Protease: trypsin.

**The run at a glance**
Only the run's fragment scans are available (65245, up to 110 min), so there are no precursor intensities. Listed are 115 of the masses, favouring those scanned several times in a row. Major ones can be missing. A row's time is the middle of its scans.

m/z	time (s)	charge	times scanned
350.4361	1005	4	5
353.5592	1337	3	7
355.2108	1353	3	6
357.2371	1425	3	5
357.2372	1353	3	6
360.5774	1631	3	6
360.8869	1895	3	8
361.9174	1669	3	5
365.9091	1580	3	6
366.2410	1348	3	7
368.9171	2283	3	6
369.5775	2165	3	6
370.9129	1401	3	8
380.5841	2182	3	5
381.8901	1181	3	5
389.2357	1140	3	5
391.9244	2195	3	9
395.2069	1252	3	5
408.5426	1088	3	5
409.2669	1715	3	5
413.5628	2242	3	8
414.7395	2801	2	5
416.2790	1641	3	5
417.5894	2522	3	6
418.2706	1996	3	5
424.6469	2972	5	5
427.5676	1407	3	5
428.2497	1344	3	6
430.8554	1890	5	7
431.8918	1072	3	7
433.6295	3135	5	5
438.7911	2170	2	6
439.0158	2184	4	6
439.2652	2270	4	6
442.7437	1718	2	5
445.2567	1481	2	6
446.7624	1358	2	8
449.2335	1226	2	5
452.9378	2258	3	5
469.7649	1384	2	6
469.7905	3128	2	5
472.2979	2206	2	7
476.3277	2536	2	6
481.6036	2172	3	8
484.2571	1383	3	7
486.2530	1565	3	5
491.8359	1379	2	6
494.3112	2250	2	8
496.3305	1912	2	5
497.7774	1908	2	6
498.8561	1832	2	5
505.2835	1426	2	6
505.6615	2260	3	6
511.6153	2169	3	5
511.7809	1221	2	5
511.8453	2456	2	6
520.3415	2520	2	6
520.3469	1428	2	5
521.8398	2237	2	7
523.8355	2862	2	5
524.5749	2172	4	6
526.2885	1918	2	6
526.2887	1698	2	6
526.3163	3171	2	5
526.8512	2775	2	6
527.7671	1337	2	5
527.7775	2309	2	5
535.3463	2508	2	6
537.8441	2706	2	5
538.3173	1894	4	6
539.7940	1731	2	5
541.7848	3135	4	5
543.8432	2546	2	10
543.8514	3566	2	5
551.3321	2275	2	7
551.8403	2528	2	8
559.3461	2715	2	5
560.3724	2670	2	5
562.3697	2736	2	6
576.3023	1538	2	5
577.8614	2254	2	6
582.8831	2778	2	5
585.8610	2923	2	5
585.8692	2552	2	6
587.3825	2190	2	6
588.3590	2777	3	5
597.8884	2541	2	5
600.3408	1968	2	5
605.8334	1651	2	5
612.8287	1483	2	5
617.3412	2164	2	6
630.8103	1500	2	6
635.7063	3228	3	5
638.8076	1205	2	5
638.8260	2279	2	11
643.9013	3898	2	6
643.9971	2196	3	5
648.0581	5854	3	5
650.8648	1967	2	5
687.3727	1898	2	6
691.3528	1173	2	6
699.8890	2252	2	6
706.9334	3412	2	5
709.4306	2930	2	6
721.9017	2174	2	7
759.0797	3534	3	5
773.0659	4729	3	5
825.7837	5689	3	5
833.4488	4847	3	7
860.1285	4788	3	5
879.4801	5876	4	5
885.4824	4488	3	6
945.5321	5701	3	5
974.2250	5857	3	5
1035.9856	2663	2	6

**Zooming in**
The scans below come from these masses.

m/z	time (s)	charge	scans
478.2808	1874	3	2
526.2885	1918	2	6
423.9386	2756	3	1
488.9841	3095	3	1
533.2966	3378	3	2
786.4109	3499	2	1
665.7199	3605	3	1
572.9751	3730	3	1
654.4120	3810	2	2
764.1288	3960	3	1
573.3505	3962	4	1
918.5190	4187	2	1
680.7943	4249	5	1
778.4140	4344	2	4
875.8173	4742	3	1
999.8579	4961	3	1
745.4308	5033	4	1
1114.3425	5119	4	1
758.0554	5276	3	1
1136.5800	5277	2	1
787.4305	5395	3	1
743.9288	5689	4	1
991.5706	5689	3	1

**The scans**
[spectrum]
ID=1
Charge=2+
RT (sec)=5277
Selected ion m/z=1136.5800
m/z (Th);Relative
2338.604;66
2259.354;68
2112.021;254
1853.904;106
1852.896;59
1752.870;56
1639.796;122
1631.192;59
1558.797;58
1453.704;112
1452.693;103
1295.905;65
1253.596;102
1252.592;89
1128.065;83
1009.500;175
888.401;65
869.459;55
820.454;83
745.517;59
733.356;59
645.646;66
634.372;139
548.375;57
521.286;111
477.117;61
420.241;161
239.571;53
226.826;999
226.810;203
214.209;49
Candidates:
  (tmtpro)-DTLWSLGADLYQSANTGR (0.90)
Explained peaks: 733.356 [y7], 1009.500 [y9], 1252.592 [y12], 1452.693 [y14], 1852.896 [y17], 420.241 [b1], 521.286 [b2], 634.372 [b3], 820.454 [b4], 1128.065 [p-NH3 2+], 1253.596 [y12 iso1], 1453.704 [y14 iso1], 1853.904 [y17 iso1]

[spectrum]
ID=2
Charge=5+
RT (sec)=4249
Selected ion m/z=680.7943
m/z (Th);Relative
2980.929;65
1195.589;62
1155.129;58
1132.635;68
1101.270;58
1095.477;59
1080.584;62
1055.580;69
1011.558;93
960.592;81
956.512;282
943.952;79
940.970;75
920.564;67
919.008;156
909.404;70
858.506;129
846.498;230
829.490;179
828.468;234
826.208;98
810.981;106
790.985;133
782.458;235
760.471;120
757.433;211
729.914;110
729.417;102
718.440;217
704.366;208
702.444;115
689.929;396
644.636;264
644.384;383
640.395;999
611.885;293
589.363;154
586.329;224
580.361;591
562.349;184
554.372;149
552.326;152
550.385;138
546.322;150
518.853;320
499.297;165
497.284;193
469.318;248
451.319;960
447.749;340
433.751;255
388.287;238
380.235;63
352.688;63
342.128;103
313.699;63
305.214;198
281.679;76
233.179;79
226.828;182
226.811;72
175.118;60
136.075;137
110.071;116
Candidates:
  (tmtpro)-K(tmtpro)TVVADGVGQGYK(tmtpro)EVQEISPNLR (0.99)
Explained peaks: 175.118 [y1], 499.297 [y4], 586.329 [y5], 956.512 [y8], 1055.580 [y9], 919.008 [y13 2+], 469.318 [b3 2+], 518.853 [b4 2+], 554.372 [b5 2+], 611.885 [b6 2+], 640.395 [b7 2+], 689.929 [b8 2+], 718.440 [b9 2+], 810.981 [b11 2+], 1080.584 [y17-H2O 2+], 136.075 [imm Y], 305.214 [tag ion]

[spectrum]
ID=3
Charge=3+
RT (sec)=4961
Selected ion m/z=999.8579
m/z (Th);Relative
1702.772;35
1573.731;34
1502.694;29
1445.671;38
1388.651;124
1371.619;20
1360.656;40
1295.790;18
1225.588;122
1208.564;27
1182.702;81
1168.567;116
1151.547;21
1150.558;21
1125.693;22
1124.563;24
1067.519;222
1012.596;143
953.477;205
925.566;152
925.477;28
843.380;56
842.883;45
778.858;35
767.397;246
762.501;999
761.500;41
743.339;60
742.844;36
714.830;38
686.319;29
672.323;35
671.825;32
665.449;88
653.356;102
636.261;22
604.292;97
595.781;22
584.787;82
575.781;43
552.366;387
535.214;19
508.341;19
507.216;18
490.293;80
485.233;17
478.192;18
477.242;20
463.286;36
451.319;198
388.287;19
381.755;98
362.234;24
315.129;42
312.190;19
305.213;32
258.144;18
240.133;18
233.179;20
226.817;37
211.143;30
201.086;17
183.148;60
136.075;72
Candidates:
  (tmtpro)-GQYNWNTGYGGAELGLSYPITK(tmtpro) (0.99)
Explained peaks: 451.319 [y1], 552.366 [y2], 665.449 [y3], 762.501 [y4], 381.755 [y4 2+], 925.566 [y5], 463.286 [y5 2+], 1012.596 [y6], 1182.702 [y8], 1295.790 [y9], 362.234 [b1], 490.293 [b2], 653.356 [b3], 767.397 [b4], 953.477 [b5], 1067.519 [b6], 1168.567 [b7], 1225.588 [b8], 1388.651 [b9], 1445.671 [b10], 1502.694 [b11], 1573.731 [b12], 1702.772 [b13], 1150.558 [b7-H2O], 1151.547 [b7-NH3], 1208.564 [b8-NH3], 1371.619 [b9-NH3], 925.477 [a5], 1360.656 [a9], 183.148 [int(PI-CO)], 201.086 [int(AE)], 211.143 [int(PI)], 240.133 [int(GLS-H2O)], 258.144 [int(GLS)], 312.190 [int(PIT)], 315.129 [int(GGAE)], 136.075 [imm Y], 305.213 [tag ion]

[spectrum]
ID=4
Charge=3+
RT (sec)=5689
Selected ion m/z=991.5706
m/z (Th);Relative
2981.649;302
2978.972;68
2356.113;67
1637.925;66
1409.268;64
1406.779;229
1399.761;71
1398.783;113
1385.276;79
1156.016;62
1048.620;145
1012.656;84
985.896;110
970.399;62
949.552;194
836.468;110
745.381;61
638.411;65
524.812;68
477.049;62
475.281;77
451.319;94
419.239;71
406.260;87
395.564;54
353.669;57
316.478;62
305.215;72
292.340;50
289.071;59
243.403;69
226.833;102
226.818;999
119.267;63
Candidates:
  (tmtpro)-TLSETIVQLIEDAENK(tmtpro)EK(tmtpro) (0.90)
Explained peaks: 451.319 [y1], 1012.656 [y3], 406.260 [b1], 836.468 [b5], 949.552 [b6], 1048.620 [b7], 985.896 [p-NH3 3+], 305.215 [tag ion]

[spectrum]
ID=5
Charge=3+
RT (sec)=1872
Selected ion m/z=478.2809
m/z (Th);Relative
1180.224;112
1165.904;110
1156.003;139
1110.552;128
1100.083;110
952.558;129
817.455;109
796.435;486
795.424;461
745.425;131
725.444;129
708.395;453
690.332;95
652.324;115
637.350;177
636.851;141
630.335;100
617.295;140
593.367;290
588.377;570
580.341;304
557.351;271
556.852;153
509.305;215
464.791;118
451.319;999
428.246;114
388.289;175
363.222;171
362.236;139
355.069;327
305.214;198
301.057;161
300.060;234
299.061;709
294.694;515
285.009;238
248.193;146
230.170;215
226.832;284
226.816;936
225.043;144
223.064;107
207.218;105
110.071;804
Candidates:
  (tmtpro)-GFAQHHK(tmtpro) (0.99)
Explained peaks: 451.319 [y1], 588.377 [y2], 294.694 [y2 2+], 725.444 [y3], 363.222 [y3 2+], 362.236 [b1], 509.305 [b2], 580.341 [b3], 708.395 [b4], 110.071 [imm H], 305.214 [tag ion]

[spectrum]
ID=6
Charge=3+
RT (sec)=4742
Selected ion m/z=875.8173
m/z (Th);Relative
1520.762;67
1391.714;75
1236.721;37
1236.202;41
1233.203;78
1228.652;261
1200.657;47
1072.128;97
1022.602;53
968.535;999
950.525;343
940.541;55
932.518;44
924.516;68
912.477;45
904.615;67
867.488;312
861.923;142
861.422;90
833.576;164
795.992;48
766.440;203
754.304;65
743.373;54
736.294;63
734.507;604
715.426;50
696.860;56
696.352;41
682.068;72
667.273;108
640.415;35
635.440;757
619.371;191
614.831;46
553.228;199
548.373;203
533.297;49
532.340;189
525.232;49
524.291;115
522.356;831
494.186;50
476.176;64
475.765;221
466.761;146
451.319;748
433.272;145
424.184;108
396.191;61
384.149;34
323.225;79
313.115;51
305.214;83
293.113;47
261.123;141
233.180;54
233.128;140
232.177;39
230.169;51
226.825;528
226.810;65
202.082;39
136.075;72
Candidates:
  (tmtpro)-QVSFTTPYYENSAVVIAK(tmtpro) (0.99)
Explained peaks: 451.319 [y1], 522.356 [y2], 635.440 [y3], 734.507 [y4], 833.576 [y5], 904.615 [y6], 433.272 [b1], 532.340 [b2], 619.371 [b3], 766.440 [b4], 867.488 [b5], 968.535 [b6], 1228.652 [b8], 1391.714 [b9], 1520.762 [b10], 950.525 [b6-H2O], 940.541 [a6], 1200.657 [a8], 202.082 [int(NS)], 233.128 [int(PY-CO)], 261.123 [int(PY)], 293.113 [int(YE)], 424.184 [int(PYY)], 494.186 [int(YENS)], 525.232 [int(TPYY)], 553.228 [int(PYYE)], 667.273 [int(PYYEN)], 754.304 [int(PYYENS)], 136.075 [imm Y], 305.214 [tag ion]

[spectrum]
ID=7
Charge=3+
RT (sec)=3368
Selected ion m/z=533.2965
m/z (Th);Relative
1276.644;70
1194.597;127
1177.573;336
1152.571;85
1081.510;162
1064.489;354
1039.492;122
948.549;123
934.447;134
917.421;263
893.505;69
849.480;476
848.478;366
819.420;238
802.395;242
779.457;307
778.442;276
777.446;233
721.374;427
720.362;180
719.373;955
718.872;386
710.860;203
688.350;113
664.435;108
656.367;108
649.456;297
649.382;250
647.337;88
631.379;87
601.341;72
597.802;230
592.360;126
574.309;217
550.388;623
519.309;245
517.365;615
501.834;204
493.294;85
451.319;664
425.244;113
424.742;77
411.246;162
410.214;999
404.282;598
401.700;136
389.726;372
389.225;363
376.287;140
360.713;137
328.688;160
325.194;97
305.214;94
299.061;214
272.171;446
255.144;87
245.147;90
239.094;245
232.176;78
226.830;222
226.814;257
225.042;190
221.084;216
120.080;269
Candidates:
  (tmtpro)-VIFDNNYRPR (0.99)
Explained peaks: 272.171 [y2], 819.420 [y6], 410.214 [y6 2+], 934.447 [y7], 1081.510 [y8], 1194.597 [y9], 597.802 [y9 2+], 404.282 [b1], 517.365 [b2], 664.435 [b3], 779.457 [b4], 893.505 [b5], 255.144 [y2-NH3], 411.246 [y3-NH3], 574.309 [y4-NH3], 688.350 [y5-NH3], 802.395 [y6-NH3], 401.700 [y6-NH3 2+], 917.421 [y7-NH3], 1064.489 [y8-NH3], 1177.573 [y9-NH3], 376.287 [a1], 120.080 [imm F], 305.214 [tag ion]

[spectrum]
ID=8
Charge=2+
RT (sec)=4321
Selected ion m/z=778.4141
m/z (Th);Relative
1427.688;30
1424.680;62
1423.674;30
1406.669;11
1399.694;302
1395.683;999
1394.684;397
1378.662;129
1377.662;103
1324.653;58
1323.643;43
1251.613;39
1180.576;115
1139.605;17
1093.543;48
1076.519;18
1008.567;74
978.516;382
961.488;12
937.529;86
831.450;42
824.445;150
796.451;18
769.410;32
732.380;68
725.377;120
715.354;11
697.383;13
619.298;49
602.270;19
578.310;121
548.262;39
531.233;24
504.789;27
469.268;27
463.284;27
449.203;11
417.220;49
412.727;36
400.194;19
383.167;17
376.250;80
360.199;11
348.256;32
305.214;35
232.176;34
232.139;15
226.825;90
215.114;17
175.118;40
Candidates:
  (tmtpro)-ASDFVLAMGQGR (0.99)
Explained peaks: 175.118 [y1], 232.139 [y2], 360.199 [y3], 417.220 [y4], 548.262 [y5], 619.298 [y6], 732.380 [y7], 831.450 [y8], 978.516 [y9], 1093.543 [y10], 1180.576 [y11], 376.250 [b1], 463.284 [b2], 578.310 [b3], 725.377 [b4], 824.445 [b5], 937.529 [b6], 1008.567 [b7], 1139.605 [b8], 215.114 [y2-NH3], 400.194 [y4-NH3], 531.233 [y5-NH3], 602.270 [y6-NH3], 715.354 [y7-NH3], 961.488 [y9-NH3], 1076.519 [y10-NH3], 348.256 [a1], 697.383 [a4], 796.451 [a5], 769.410 [p-H2O 2+], 449.203 [int(SDFV)], 305.214 [tag ion]

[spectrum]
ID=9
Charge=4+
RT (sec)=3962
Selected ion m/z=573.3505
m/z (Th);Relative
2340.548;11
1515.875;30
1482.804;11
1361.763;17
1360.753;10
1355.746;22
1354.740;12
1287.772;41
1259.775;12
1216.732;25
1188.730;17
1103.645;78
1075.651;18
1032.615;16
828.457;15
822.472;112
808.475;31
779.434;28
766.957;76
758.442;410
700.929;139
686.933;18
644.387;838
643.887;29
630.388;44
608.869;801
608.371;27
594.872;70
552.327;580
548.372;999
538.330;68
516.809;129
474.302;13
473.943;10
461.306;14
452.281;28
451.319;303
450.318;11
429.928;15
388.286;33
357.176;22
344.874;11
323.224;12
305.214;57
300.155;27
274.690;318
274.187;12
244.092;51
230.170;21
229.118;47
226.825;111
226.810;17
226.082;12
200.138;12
Candidates:
  (tmtpro)-RIVSNTGALALDQVPK(tmtpro) (0.99)
Explained peaks: 451.319 [y1], 548.372 [y2], 274.690 [y2 2+], 1032.615 [b7], 516.809 [b7 2+], 1103.645 [b8], 552.327 [b8 2+], 1216.732 [b9], 608.869 [b9 2+], 1287.772 [b10], 644.387 [b10 2+], 700.929 [b11 2+], 1515.875 [b12], 758.442 [b12 2+], 822.472 [b13 2+], 1075.651 [a8], 1188.730 [a9], 1259.775 [a10], 229.118 [int(LD)], 244.092 [int(DQ)], 300.155 [int(ALD)], 357.176 [int(LDQ)], 305.214 [tag ion]

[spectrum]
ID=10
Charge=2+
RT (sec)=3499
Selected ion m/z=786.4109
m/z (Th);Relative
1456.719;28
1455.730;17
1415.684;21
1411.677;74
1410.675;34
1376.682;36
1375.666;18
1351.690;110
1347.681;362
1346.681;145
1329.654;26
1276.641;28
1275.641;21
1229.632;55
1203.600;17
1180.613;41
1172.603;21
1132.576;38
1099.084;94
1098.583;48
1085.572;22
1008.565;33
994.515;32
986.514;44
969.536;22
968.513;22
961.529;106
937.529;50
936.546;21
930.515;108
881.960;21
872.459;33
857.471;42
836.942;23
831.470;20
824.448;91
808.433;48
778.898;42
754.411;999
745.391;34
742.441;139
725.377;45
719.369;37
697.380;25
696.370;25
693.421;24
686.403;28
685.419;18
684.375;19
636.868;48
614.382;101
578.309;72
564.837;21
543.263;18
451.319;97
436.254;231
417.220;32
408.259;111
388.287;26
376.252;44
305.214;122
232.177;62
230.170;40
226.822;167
Against scan 8, this peptide measures about 15.99 Da heavier. The peaks in common include scan 8's b1, b3, b4, b5, b6, b7 and y4. Shifted by that mass: scan 8's y9 to 994.515.
Candidates:
  (tmtpro)-ASDFVLAM(ox)GQGR (0.90)
Explained peaks: 417.220 [y4], 994.515 [y9], 376.252 [b1], 578.309 [b3], 725.377 [b4], 824.448 [b5], 937.529 [b6], 1008.565 [b7], 684.375 [y7-CH4SO], 930.515 [y9-CH4SO], 1132.576 [y11-CH4SO], 697.380 [a4], 754.411 [p-CH4SO 2+], 305.214 [tag ion]

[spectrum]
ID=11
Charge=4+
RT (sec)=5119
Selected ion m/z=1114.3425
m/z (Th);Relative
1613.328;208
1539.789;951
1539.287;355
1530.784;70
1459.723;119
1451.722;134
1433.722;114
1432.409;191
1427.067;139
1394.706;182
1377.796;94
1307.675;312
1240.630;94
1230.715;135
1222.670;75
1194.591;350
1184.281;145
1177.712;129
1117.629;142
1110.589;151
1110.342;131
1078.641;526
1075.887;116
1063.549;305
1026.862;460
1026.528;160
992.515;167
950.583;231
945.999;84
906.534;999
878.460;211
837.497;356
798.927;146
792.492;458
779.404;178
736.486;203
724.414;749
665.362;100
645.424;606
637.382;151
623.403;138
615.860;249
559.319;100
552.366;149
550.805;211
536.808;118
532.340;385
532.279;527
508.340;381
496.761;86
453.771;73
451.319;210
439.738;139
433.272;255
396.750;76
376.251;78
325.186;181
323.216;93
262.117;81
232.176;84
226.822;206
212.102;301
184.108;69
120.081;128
Candidates:
  (tmtpro)-QVIFNPNLFPYENMEGK(tmtpro)IDRPEEYADIATK(tmtpro) (0.90)
Explained peaks: 451.319 [y1], 552.366 [y2], 623.403 [y3], 736.486 [y4], 798.927 [y11 2+], 1539.287 [y21 2+], 1026.528 [y21 3+], 433.272 [b1], 532.340 [b2], 645.424 [b3], 792.492 [b4], 906.534 [b5], 1117.629 [b7], 1230.715 [b8], 1530.784 [y21-NH3 2+], 325.186 [int(PNL)], 120.081 [imm F], 1026.862 [y21 3+ iso1], 1539.789 [y21 2+ iso1]
Probable second peptide in the scan: (tmtpro)-ATGMNVNAMLSGPMGGDQQVGALISEGK(tmtpro), 3+, precursor 1114.58. Ions: 508.340 [y2], 637.382 [y3], 665.362 [b4], 724.414 [y4], 779.404 [b5], 837.497 [y5], 950.583 [y6], 992.515 [b7], 1063.549 [b8], 1078.641 [y8], 1177.712 [y9], 1194.591 [b9], 1307.675 [b10], 1394.706 [b11], 1451.722 [b12]

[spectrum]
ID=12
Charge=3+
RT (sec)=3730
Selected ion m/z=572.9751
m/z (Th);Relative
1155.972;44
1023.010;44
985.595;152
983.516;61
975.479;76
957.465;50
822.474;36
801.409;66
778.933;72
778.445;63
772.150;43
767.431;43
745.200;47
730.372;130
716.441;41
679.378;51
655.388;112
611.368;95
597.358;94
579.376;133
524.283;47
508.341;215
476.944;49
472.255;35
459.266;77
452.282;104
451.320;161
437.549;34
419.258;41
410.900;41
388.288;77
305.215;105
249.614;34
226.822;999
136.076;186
Candidates:
  (tmtpro)-FYDASSYAGK(tmtpro) (0.99)
Explained peaks: 451.320 [y1], 508.341 [y2], 579.376 [y3], 452.282 [b1], 730.372 [b3], 801.409 [b4], 975.479 [b6], 957.465 [b6-H2O], 136.076 [imm Y], 305.215 [tag ion]

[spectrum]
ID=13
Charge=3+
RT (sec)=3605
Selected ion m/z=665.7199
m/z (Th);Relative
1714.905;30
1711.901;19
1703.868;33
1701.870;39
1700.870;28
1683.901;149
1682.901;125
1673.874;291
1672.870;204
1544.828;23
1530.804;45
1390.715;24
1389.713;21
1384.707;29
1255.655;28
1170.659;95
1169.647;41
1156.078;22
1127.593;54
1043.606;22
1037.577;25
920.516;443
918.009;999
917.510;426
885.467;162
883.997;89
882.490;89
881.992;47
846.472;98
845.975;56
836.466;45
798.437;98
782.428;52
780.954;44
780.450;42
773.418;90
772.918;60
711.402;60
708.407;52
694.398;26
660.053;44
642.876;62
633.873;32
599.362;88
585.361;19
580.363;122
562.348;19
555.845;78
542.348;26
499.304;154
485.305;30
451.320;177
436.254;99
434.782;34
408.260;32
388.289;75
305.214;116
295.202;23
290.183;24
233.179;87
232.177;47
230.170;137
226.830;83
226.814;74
Candidates:
  (tmtpro)-MK(tmtpro)ELSSMEK(tmtpro) (0.99)
Explained peaks: 451.320 [y1], 580.363 [y2], 711.402 [y3], 798.437 [y4], 885.467 [y5], 1127.593 [y7], 780.450 [y8 2+], 436.254 [b1], 434.782 [b2 2+], 499.304 [b3 2+], 555.845 [b4 2+], 599.362 [b5 2+], 642.876 [b6 2+], 1544.828 [b8], 772.918 [b8 2+], 562.348 [y2-H2O], 633.873 [b6-H2O 2+], 408.260 [a1], 305.214 [tag ion], 773.418 [b8 2+ iso1], 780.954 [y8 2+ iso1]

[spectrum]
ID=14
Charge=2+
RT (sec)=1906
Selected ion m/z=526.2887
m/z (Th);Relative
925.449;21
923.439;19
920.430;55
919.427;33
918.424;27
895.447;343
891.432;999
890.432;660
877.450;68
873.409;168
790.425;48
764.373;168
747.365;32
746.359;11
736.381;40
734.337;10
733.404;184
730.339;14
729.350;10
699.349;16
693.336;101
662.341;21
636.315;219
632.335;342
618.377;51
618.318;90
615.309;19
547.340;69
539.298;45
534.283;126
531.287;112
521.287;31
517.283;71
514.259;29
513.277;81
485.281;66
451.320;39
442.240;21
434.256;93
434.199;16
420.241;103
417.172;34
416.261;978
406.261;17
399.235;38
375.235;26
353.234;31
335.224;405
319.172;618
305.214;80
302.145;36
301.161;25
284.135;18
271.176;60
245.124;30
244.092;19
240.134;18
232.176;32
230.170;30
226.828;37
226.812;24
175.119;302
Candidates:
  (tmtpro)-ELADGSR (0.95)
Explained peaks: 175.119 [y1], 319.172 [y3], 434.199 [y4], 618.318 [y6], 434.256 [b1], 547.340 [b2], 618.377 [b3], 733.404 [b4], 790.425 [b5], 877.450 [b6], 245.124 [y2-NH3], 301.161 [y3-H2O], 302.145 [y3-NH3], 417.172 [y4-NH3], 406.261 [a1], 517.283 [p-H2O 2+], 244.092 [int(ADG)], 305.214 [tag ion]

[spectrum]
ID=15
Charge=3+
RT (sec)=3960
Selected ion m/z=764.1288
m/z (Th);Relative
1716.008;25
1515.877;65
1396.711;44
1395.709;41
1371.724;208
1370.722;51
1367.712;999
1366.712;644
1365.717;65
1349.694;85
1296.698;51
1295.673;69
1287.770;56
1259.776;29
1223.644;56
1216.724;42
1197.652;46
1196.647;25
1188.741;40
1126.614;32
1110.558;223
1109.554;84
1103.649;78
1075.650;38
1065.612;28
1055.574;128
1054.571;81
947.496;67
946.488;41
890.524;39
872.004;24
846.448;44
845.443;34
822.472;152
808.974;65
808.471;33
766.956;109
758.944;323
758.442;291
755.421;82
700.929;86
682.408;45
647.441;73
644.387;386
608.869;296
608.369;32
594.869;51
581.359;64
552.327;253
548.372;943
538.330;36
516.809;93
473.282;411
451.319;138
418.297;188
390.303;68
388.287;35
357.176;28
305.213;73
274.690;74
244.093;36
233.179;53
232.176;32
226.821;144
The same neutral mass as scan 9, at another charge and at about the same time. Recurring here: that scan's b10 2+, b11 2+, b12, b12 2+, b13 2+, y1, y2 and y2 2+.
Candidates:
  (tmtpro)-RIVSNTGALALDQVPK(tmtpro) (0.98)
Explained peaks: 451.319 [y1], 548.372 [y2], 274.690 [y2 2+], 647.441 [y3], 890.524 [y5], 516.809 [b7 2+], 1103.649 [b8], 552.327 [b8 2+], 1216.724 [b9], 608.869 [b9 2+], 1287.770 [b10], 644.387 [b10 2+], 700.929 [b11 2+], 1515.877 [b12], 758.442 [b12 2+], 822.472 [b13 2+], 872.004 [b14 2+], 1075.650 [a8], 1188.741 [a9], 1259.776 [a10], 357.176 [int(LDQ)], 305.213 [tag ion], 758.944 [b12 2+ iso1]
Probable second peptide in the scan: (tmtpro)-LYTSLGDAAVGR, 2+, precursor 763.93. Ions: 473.282 [y5], 581.359 [b2], 682.408 [b3], 845.443 [y9], 946.488 [y10], 1054.571 [b7], 1109.554 [y11], 1196.647 [b9]

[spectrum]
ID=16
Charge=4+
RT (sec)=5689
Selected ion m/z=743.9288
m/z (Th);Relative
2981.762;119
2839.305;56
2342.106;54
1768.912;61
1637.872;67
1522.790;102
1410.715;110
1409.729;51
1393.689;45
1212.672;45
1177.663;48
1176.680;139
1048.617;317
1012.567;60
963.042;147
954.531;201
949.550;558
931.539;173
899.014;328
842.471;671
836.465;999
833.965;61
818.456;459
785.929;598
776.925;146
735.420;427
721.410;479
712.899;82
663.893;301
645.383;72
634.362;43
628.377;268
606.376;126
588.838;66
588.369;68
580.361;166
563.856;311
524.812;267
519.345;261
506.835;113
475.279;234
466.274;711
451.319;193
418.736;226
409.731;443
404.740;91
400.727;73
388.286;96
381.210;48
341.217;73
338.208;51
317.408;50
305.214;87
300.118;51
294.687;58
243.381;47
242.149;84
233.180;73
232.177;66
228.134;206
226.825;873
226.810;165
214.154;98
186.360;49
The same neutral mass as scan 4, at another charge and at about the same time. Shared peaks include scan 4's b5, b6, b7 and y1.
Candidates:
  (tmtpro)-TLSETIVQLIEDAENK(tmtpro)EK(tmtpro) (0.99)
Explained peaks: 451.319 [y1], 580.361 [y2], 506.835 [y3 2+], 563.856 [y4 2+], 628.377 [y5 2+], 663.893 [y6 2+], 721.410 [y7 2+], 785.929 [y8 2+], 842.471 [y9 2+], 899.014 [y10 2+], 963.042 [y11 2+], 519.345 [b2], 606.376 [b3], 735.420 [b4], 836.465 [b5], 949.550 [b6], 1048.617 [b7], 1176.680 [b8], 712.899 [y7-NH3 2+], 776.925 [y8-H2O 2+], 833.965 [y9-NH3 2+], 954.531 [y11-NH3 2+], 588.369 [b3-H2O], 818.456 [b5-H2O], 931.539 [b6-H2O], 214.154 [int(QL-CO)], 228.134 [int(VQ)], 242.149 [int(QL)], 341.217 [int(IVQ)], 305.214 [tag ion]

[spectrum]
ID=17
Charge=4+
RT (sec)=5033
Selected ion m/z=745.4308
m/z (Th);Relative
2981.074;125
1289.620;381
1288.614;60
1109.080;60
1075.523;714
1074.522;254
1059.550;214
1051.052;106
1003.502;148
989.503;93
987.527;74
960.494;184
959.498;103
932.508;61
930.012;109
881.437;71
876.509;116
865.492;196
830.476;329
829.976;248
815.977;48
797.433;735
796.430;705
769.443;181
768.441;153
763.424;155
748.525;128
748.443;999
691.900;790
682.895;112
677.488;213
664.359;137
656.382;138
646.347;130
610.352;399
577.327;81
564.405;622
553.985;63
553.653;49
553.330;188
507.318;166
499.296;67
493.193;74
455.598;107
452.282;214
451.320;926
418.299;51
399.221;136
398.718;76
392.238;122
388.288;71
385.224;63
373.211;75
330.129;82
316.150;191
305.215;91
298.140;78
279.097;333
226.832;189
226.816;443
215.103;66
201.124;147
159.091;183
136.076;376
Candidates:
  (tmtpro)-K(tmtpro)FEPNSALYAEDSGLALLK(tmtpro) (0.98)
Explained peaks: 451.320 [y1], 564.405 [y2], 677.488 [y3], 748.525 [y4], 507.318 [b3 2+], 656.382 [b6 2+], 691.900 [b7 2+], 748.443 [b8 2+], 829.976 [b9 2+], 865.492 [b10 2+], 930.012 [b11 2+], 987.527 [b12 2+], 1059.550 [b14 2+], 682.895 [b7-H2O 2+], 136.076 [imm Y], 305.215 [tag ion], 830.476 [b9 2+ iso1]
Probable second peptide in the scan: (tmtpro)-SGQSVIFNESVDHGPFPLAQLK(tmtpro), 4+, precursor 745.41. Ions: 577.327 [b3], 664.359 [b4], 763.424 [b5], 876.509 [b6]

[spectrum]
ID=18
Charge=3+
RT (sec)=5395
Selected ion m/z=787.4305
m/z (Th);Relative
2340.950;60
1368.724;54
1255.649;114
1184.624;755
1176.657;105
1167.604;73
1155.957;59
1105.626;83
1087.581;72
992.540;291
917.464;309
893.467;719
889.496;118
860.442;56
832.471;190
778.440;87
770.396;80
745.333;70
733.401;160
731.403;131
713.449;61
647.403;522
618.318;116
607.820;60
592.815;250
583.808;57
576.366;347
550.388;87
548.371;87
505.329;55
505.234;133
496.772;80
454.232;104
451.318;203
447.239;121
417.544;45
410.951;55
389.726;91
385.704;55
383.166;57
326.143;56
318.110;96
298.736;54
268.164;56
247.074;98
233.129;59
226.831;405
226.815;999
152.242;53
Candidates:
  (tmtpro)-TVAAMDVLAPGIGEIIGGSQ(deam)R (0.90)
Explained peaks: 505.234 [y5], 618.318 [y6], 731.403 [y7], 860.442 [y8], 917.464 [y9], 1184.624 [y12], 592.815 [y12 2+], 1255.649 [y13], 505.329 [b2], 576.366 [b3], 647.403 [b4], 778.440 [b5], 893.467 [b6], 992.540 [b7], 1105.626 [b8], 1176.657 [b9], 1167.604 [y12-NH3], 583.808 [y12-H2O 2+], 548.371 [a3], 247.074 [int(MD)], 268.164 [int(PGI)], 318.110 [int(AMD)]

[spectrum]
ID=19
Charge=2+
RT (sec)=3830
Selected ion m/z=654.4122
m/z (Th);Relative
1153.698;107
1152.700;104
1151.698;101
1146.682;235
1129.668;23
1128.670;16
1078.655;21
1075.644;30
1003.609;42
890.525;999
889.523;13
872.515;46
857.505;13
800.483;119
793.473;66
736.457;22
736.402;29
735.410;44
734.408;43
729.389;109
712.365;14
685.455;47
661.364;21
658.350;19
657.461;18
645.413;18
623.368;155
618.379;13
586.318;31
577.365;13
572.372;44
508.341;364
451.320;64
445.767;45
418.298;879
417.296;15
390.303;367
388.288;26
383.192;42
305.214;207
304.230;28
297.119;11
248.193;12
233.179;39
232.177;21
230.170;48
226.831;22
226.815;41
Candidates:
  (tmtpro)-LPGIDGK(tmtpro) (0.99)
Explained peaks: 451.320 [y1], 508.341 [y2], 623.368 [y3], 736.457 [y4], 793.473 [y5], 890.525 [y6], 445.767 [y6 2+], 418.298 [b1], 572.372 [b3], 685.455 [b4], 800.483 [b5], 857.505 [b6], 872.515 [y6-H2O], 390.303 [a1], 657.461 [a4], 645.413 [p-H2O 2+], 383.192 [int(PGID)], 305.214 [tag ion]

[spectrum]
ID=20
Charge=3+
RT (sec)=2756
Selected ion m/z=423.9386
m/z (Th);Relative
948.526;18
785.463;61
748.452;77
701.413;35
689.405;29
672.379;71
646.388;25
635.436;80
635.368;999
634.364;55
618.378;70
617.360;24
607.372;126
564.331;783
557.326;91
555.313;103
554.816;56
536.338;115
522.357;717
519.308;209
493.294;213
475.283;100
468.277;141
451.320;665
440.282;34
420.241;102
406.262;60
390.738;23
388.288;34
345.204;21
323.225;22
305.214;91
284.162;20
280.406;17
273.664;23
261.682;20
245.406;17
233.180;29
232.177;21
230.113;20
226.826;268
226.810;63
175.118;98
Candidates:
  (tmtpro)-TSAALAK(tmtpro) (0.98)
Explained peaks: 451.320 [y1], 522.357 [y2], 261.682 [y2 2+], 635.436 [y3], 406.262 [b1], 493.294 [b2], 564.331 [b3], 635.368 [b4], 748.452 [b5], 475.283 [b2-H2O], 617.360 [b4-H2O], 536.338 [a3], 607.372 [a4], 230.113 [int(SAA)], 305.214 [tag ion]

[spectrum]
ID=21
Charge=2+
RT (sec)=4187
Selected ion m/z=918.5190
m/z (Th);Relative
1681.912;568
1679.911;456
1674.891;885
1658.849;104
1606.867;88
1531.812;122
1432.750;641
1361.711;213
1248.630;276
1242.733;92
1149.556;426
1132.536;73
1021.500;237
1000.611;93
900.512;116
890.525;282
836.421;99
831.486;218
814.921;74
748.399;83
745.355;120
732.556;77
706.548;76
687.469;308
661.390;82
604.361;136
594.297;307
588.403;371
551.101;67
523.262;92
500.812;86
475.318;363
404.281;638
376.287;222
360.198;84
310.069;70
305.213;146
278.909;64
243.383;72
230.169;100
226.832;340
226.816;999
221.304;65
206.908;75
Candidates:
  (tmtpro)-VALVQGQLEAYNAR (0.99)
Explained peaks: 360.198 [y3], 523.262 [y4], 594.297 [y5], 836.421 [y7], 1021.500 [y9], 1149.556 [y10], 1248.630 [y11], 1361.711 [y12], 1432.750 [y13], 404.281 [b1], 475.318 [b2], 588.403 [b3], 687.469 [b4], 1000.611 [b7], 1242.733 [b9], 1132.536 [y10-NH3], 376.287 [a1], 305.213 [tag ion]

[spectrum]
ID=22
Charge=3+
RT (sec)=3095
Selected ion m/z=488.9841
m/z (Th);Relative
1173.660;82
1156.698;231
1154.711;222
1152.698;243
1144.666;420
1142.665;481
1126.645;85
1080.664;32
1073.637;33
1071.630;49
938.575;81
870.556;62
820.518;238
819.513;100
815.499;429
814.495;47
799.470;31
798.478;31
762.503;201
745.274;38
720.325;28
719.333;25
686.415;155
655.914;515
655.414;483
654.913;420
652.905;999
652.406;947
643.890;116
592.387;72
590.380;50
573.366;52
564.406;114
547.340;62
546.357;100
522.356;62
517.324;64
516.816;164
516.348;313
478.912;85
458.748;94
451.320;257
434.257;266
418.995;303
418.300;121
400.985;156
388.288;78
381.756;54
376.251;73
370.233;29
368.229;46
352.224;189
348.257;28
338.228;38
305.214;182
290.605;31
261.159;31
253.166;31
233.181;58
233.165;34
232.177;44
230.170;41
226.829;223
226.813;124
Candidates:
  (tmtpro)-ELRPTLK(tmtpro) (0.95)
Explained peaks: 451.320 [y1], 564.406 [y2], 762.503 [y4], 381.756 [y4 2+], 516.348 [y6 2+], 434.257 [b1], 547.340 [b2], 352.224 [b3 2+], 686.415 [b3-NH3], 305.214 [tag ion]

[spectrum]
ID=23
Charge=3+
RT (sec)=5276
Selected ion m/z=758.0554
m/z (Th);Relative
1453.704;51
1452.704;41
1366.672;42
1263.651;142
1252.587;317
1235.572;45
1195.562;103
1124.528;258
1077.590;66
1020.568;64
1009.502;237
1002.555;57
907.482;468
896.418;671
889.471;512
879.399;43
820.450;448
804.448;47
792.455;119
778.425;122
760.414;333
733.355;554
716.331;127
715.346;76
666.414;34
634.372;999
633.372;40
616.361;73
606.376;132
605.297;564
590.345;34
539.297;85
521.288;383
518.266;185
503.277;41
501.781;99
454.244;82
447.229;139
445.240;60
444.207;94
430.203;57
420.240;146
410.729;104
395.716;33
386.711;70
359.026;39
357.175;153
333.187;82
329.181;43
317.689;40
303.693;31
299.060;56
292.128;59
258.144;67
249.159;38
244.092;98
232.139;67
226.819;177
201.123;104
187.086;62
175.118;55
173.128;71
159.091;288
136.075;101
The same neutral mass as scan 1, in a different charge state and at about the same time. Shared peaks include that scan's b1, b2, b3, b4, y7, y9, y12 and y14.
Candidates:
  (tmtpro)-DTLWSLGADLYQSANTGR (0.99)
Explained peaks: 175.118 [y1], 232.139 [y2], 333.187 [y3], 447.229 [y4], 518.266 [y5], 605.297 [y6], 733.355 [y7], 896.418 [y8], 1009.502 [y9], 1124.528 [y10], 1195.562 [y11], 1252.587 [y12], 1452.704 [y14], 420.240 [b1], 521.288 [b2], 634.372 [b3], 820.450 [b4], 907.482 [b5], 1020.568 [b6], 1077.590 [b7], 1263.651 [b9], 430.203 [y4-NH3], 715.346 [y7-H2O], 716.331 [y7-NH3], 879.399 [y8-NH3], 503.277 [b2-H2O], 616.361 [b3-H2O], 889.471 [b5-H2O], 1002.555 [b6-H2O], 606.376 [a3], 792.455 [a4], 173.128 [int(SL-CO)], 201.123 [int(SL)], 244.092 [int(GAD)], 258.144 [int(SLG)], 292.128 [int(YQ)], 329.181 [int(SLGA)], 357.175 [int(LGAD)], 136.075 [imm Y], 159.091 [imm W], 1453.704 [y14 iso1]

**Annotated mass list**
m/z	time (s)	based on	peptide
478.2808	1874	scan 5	(tmtpro)-GFAQHHK(tmtpro)
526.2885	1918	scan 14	(tmtpro)-ELADGSR
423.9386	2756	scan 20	(tmtpro)-TSAALAK(tmtpro)
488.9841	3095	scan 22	(tmtpro)-ELRPTLK(tmtpro)
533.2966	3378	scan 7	(tmtpro)-VIFDNNYRPR
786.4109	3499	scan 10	(tmtpro)-ASDFVLAM(ox)GQGR
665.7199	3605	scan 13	(tmtpro)-MK(tmtpro)ELSSMEK(tmtpro)
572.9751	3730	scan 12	(tmtpro)-FYDASSYAGK(tmtpro)
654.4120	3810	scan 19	(tmtpro)-LPGIDGK(tmtpro)
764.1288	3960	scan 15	(tmtpro)-RIVSNTGALALDQVPK(tmtpro)
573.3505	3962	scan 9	(tmtpro)-RIVSNTGALALDQVPK(tmtpro)
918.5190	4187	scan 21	(tmtpro)-VALVQGQLEAYNAR
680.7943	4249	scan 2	(tmtpro)-K(tmtpro)TVVADGVGQGYK(tmtpro)EVQEISPNLR
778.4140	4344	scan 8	(tmtpro)-ASDFVLAMGQGR
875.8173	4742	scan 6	(tmtpro)-QVSFTTPYYENSAVVIAK(tmtpro)
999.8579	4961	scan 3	(tmtpro)-GQYNWNTGYGGAELGLSYPITK(tmtpro)
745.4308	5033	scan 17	(tmtpro)-K(tmtpro)FEPNSALYAEDSGLALLK(tmtpro)
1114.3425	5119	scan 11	(tmtpro)-QVIFNPNLFPYENMEGK(tmtpro)IDRPEEYADIATK(tmtpro)
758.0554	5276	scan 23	(tmtpro)-DTLWSLGADLYQSANTGR
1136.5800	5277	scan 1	(tmtpro)-DTLWSLGADLYQSANTGR
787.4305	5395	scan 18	(tmtpro)-TVAAMDVLAPGIGEIIGGSQ(deam)R
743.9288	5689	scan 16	(tmtpro)-TLSETIVQLIEDAENK(tmtpro)EK(tmtpro)
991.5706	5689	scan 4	(tmtpro)-TLSETIVQLIEDAENK(tmtpro)EK(tmtpro)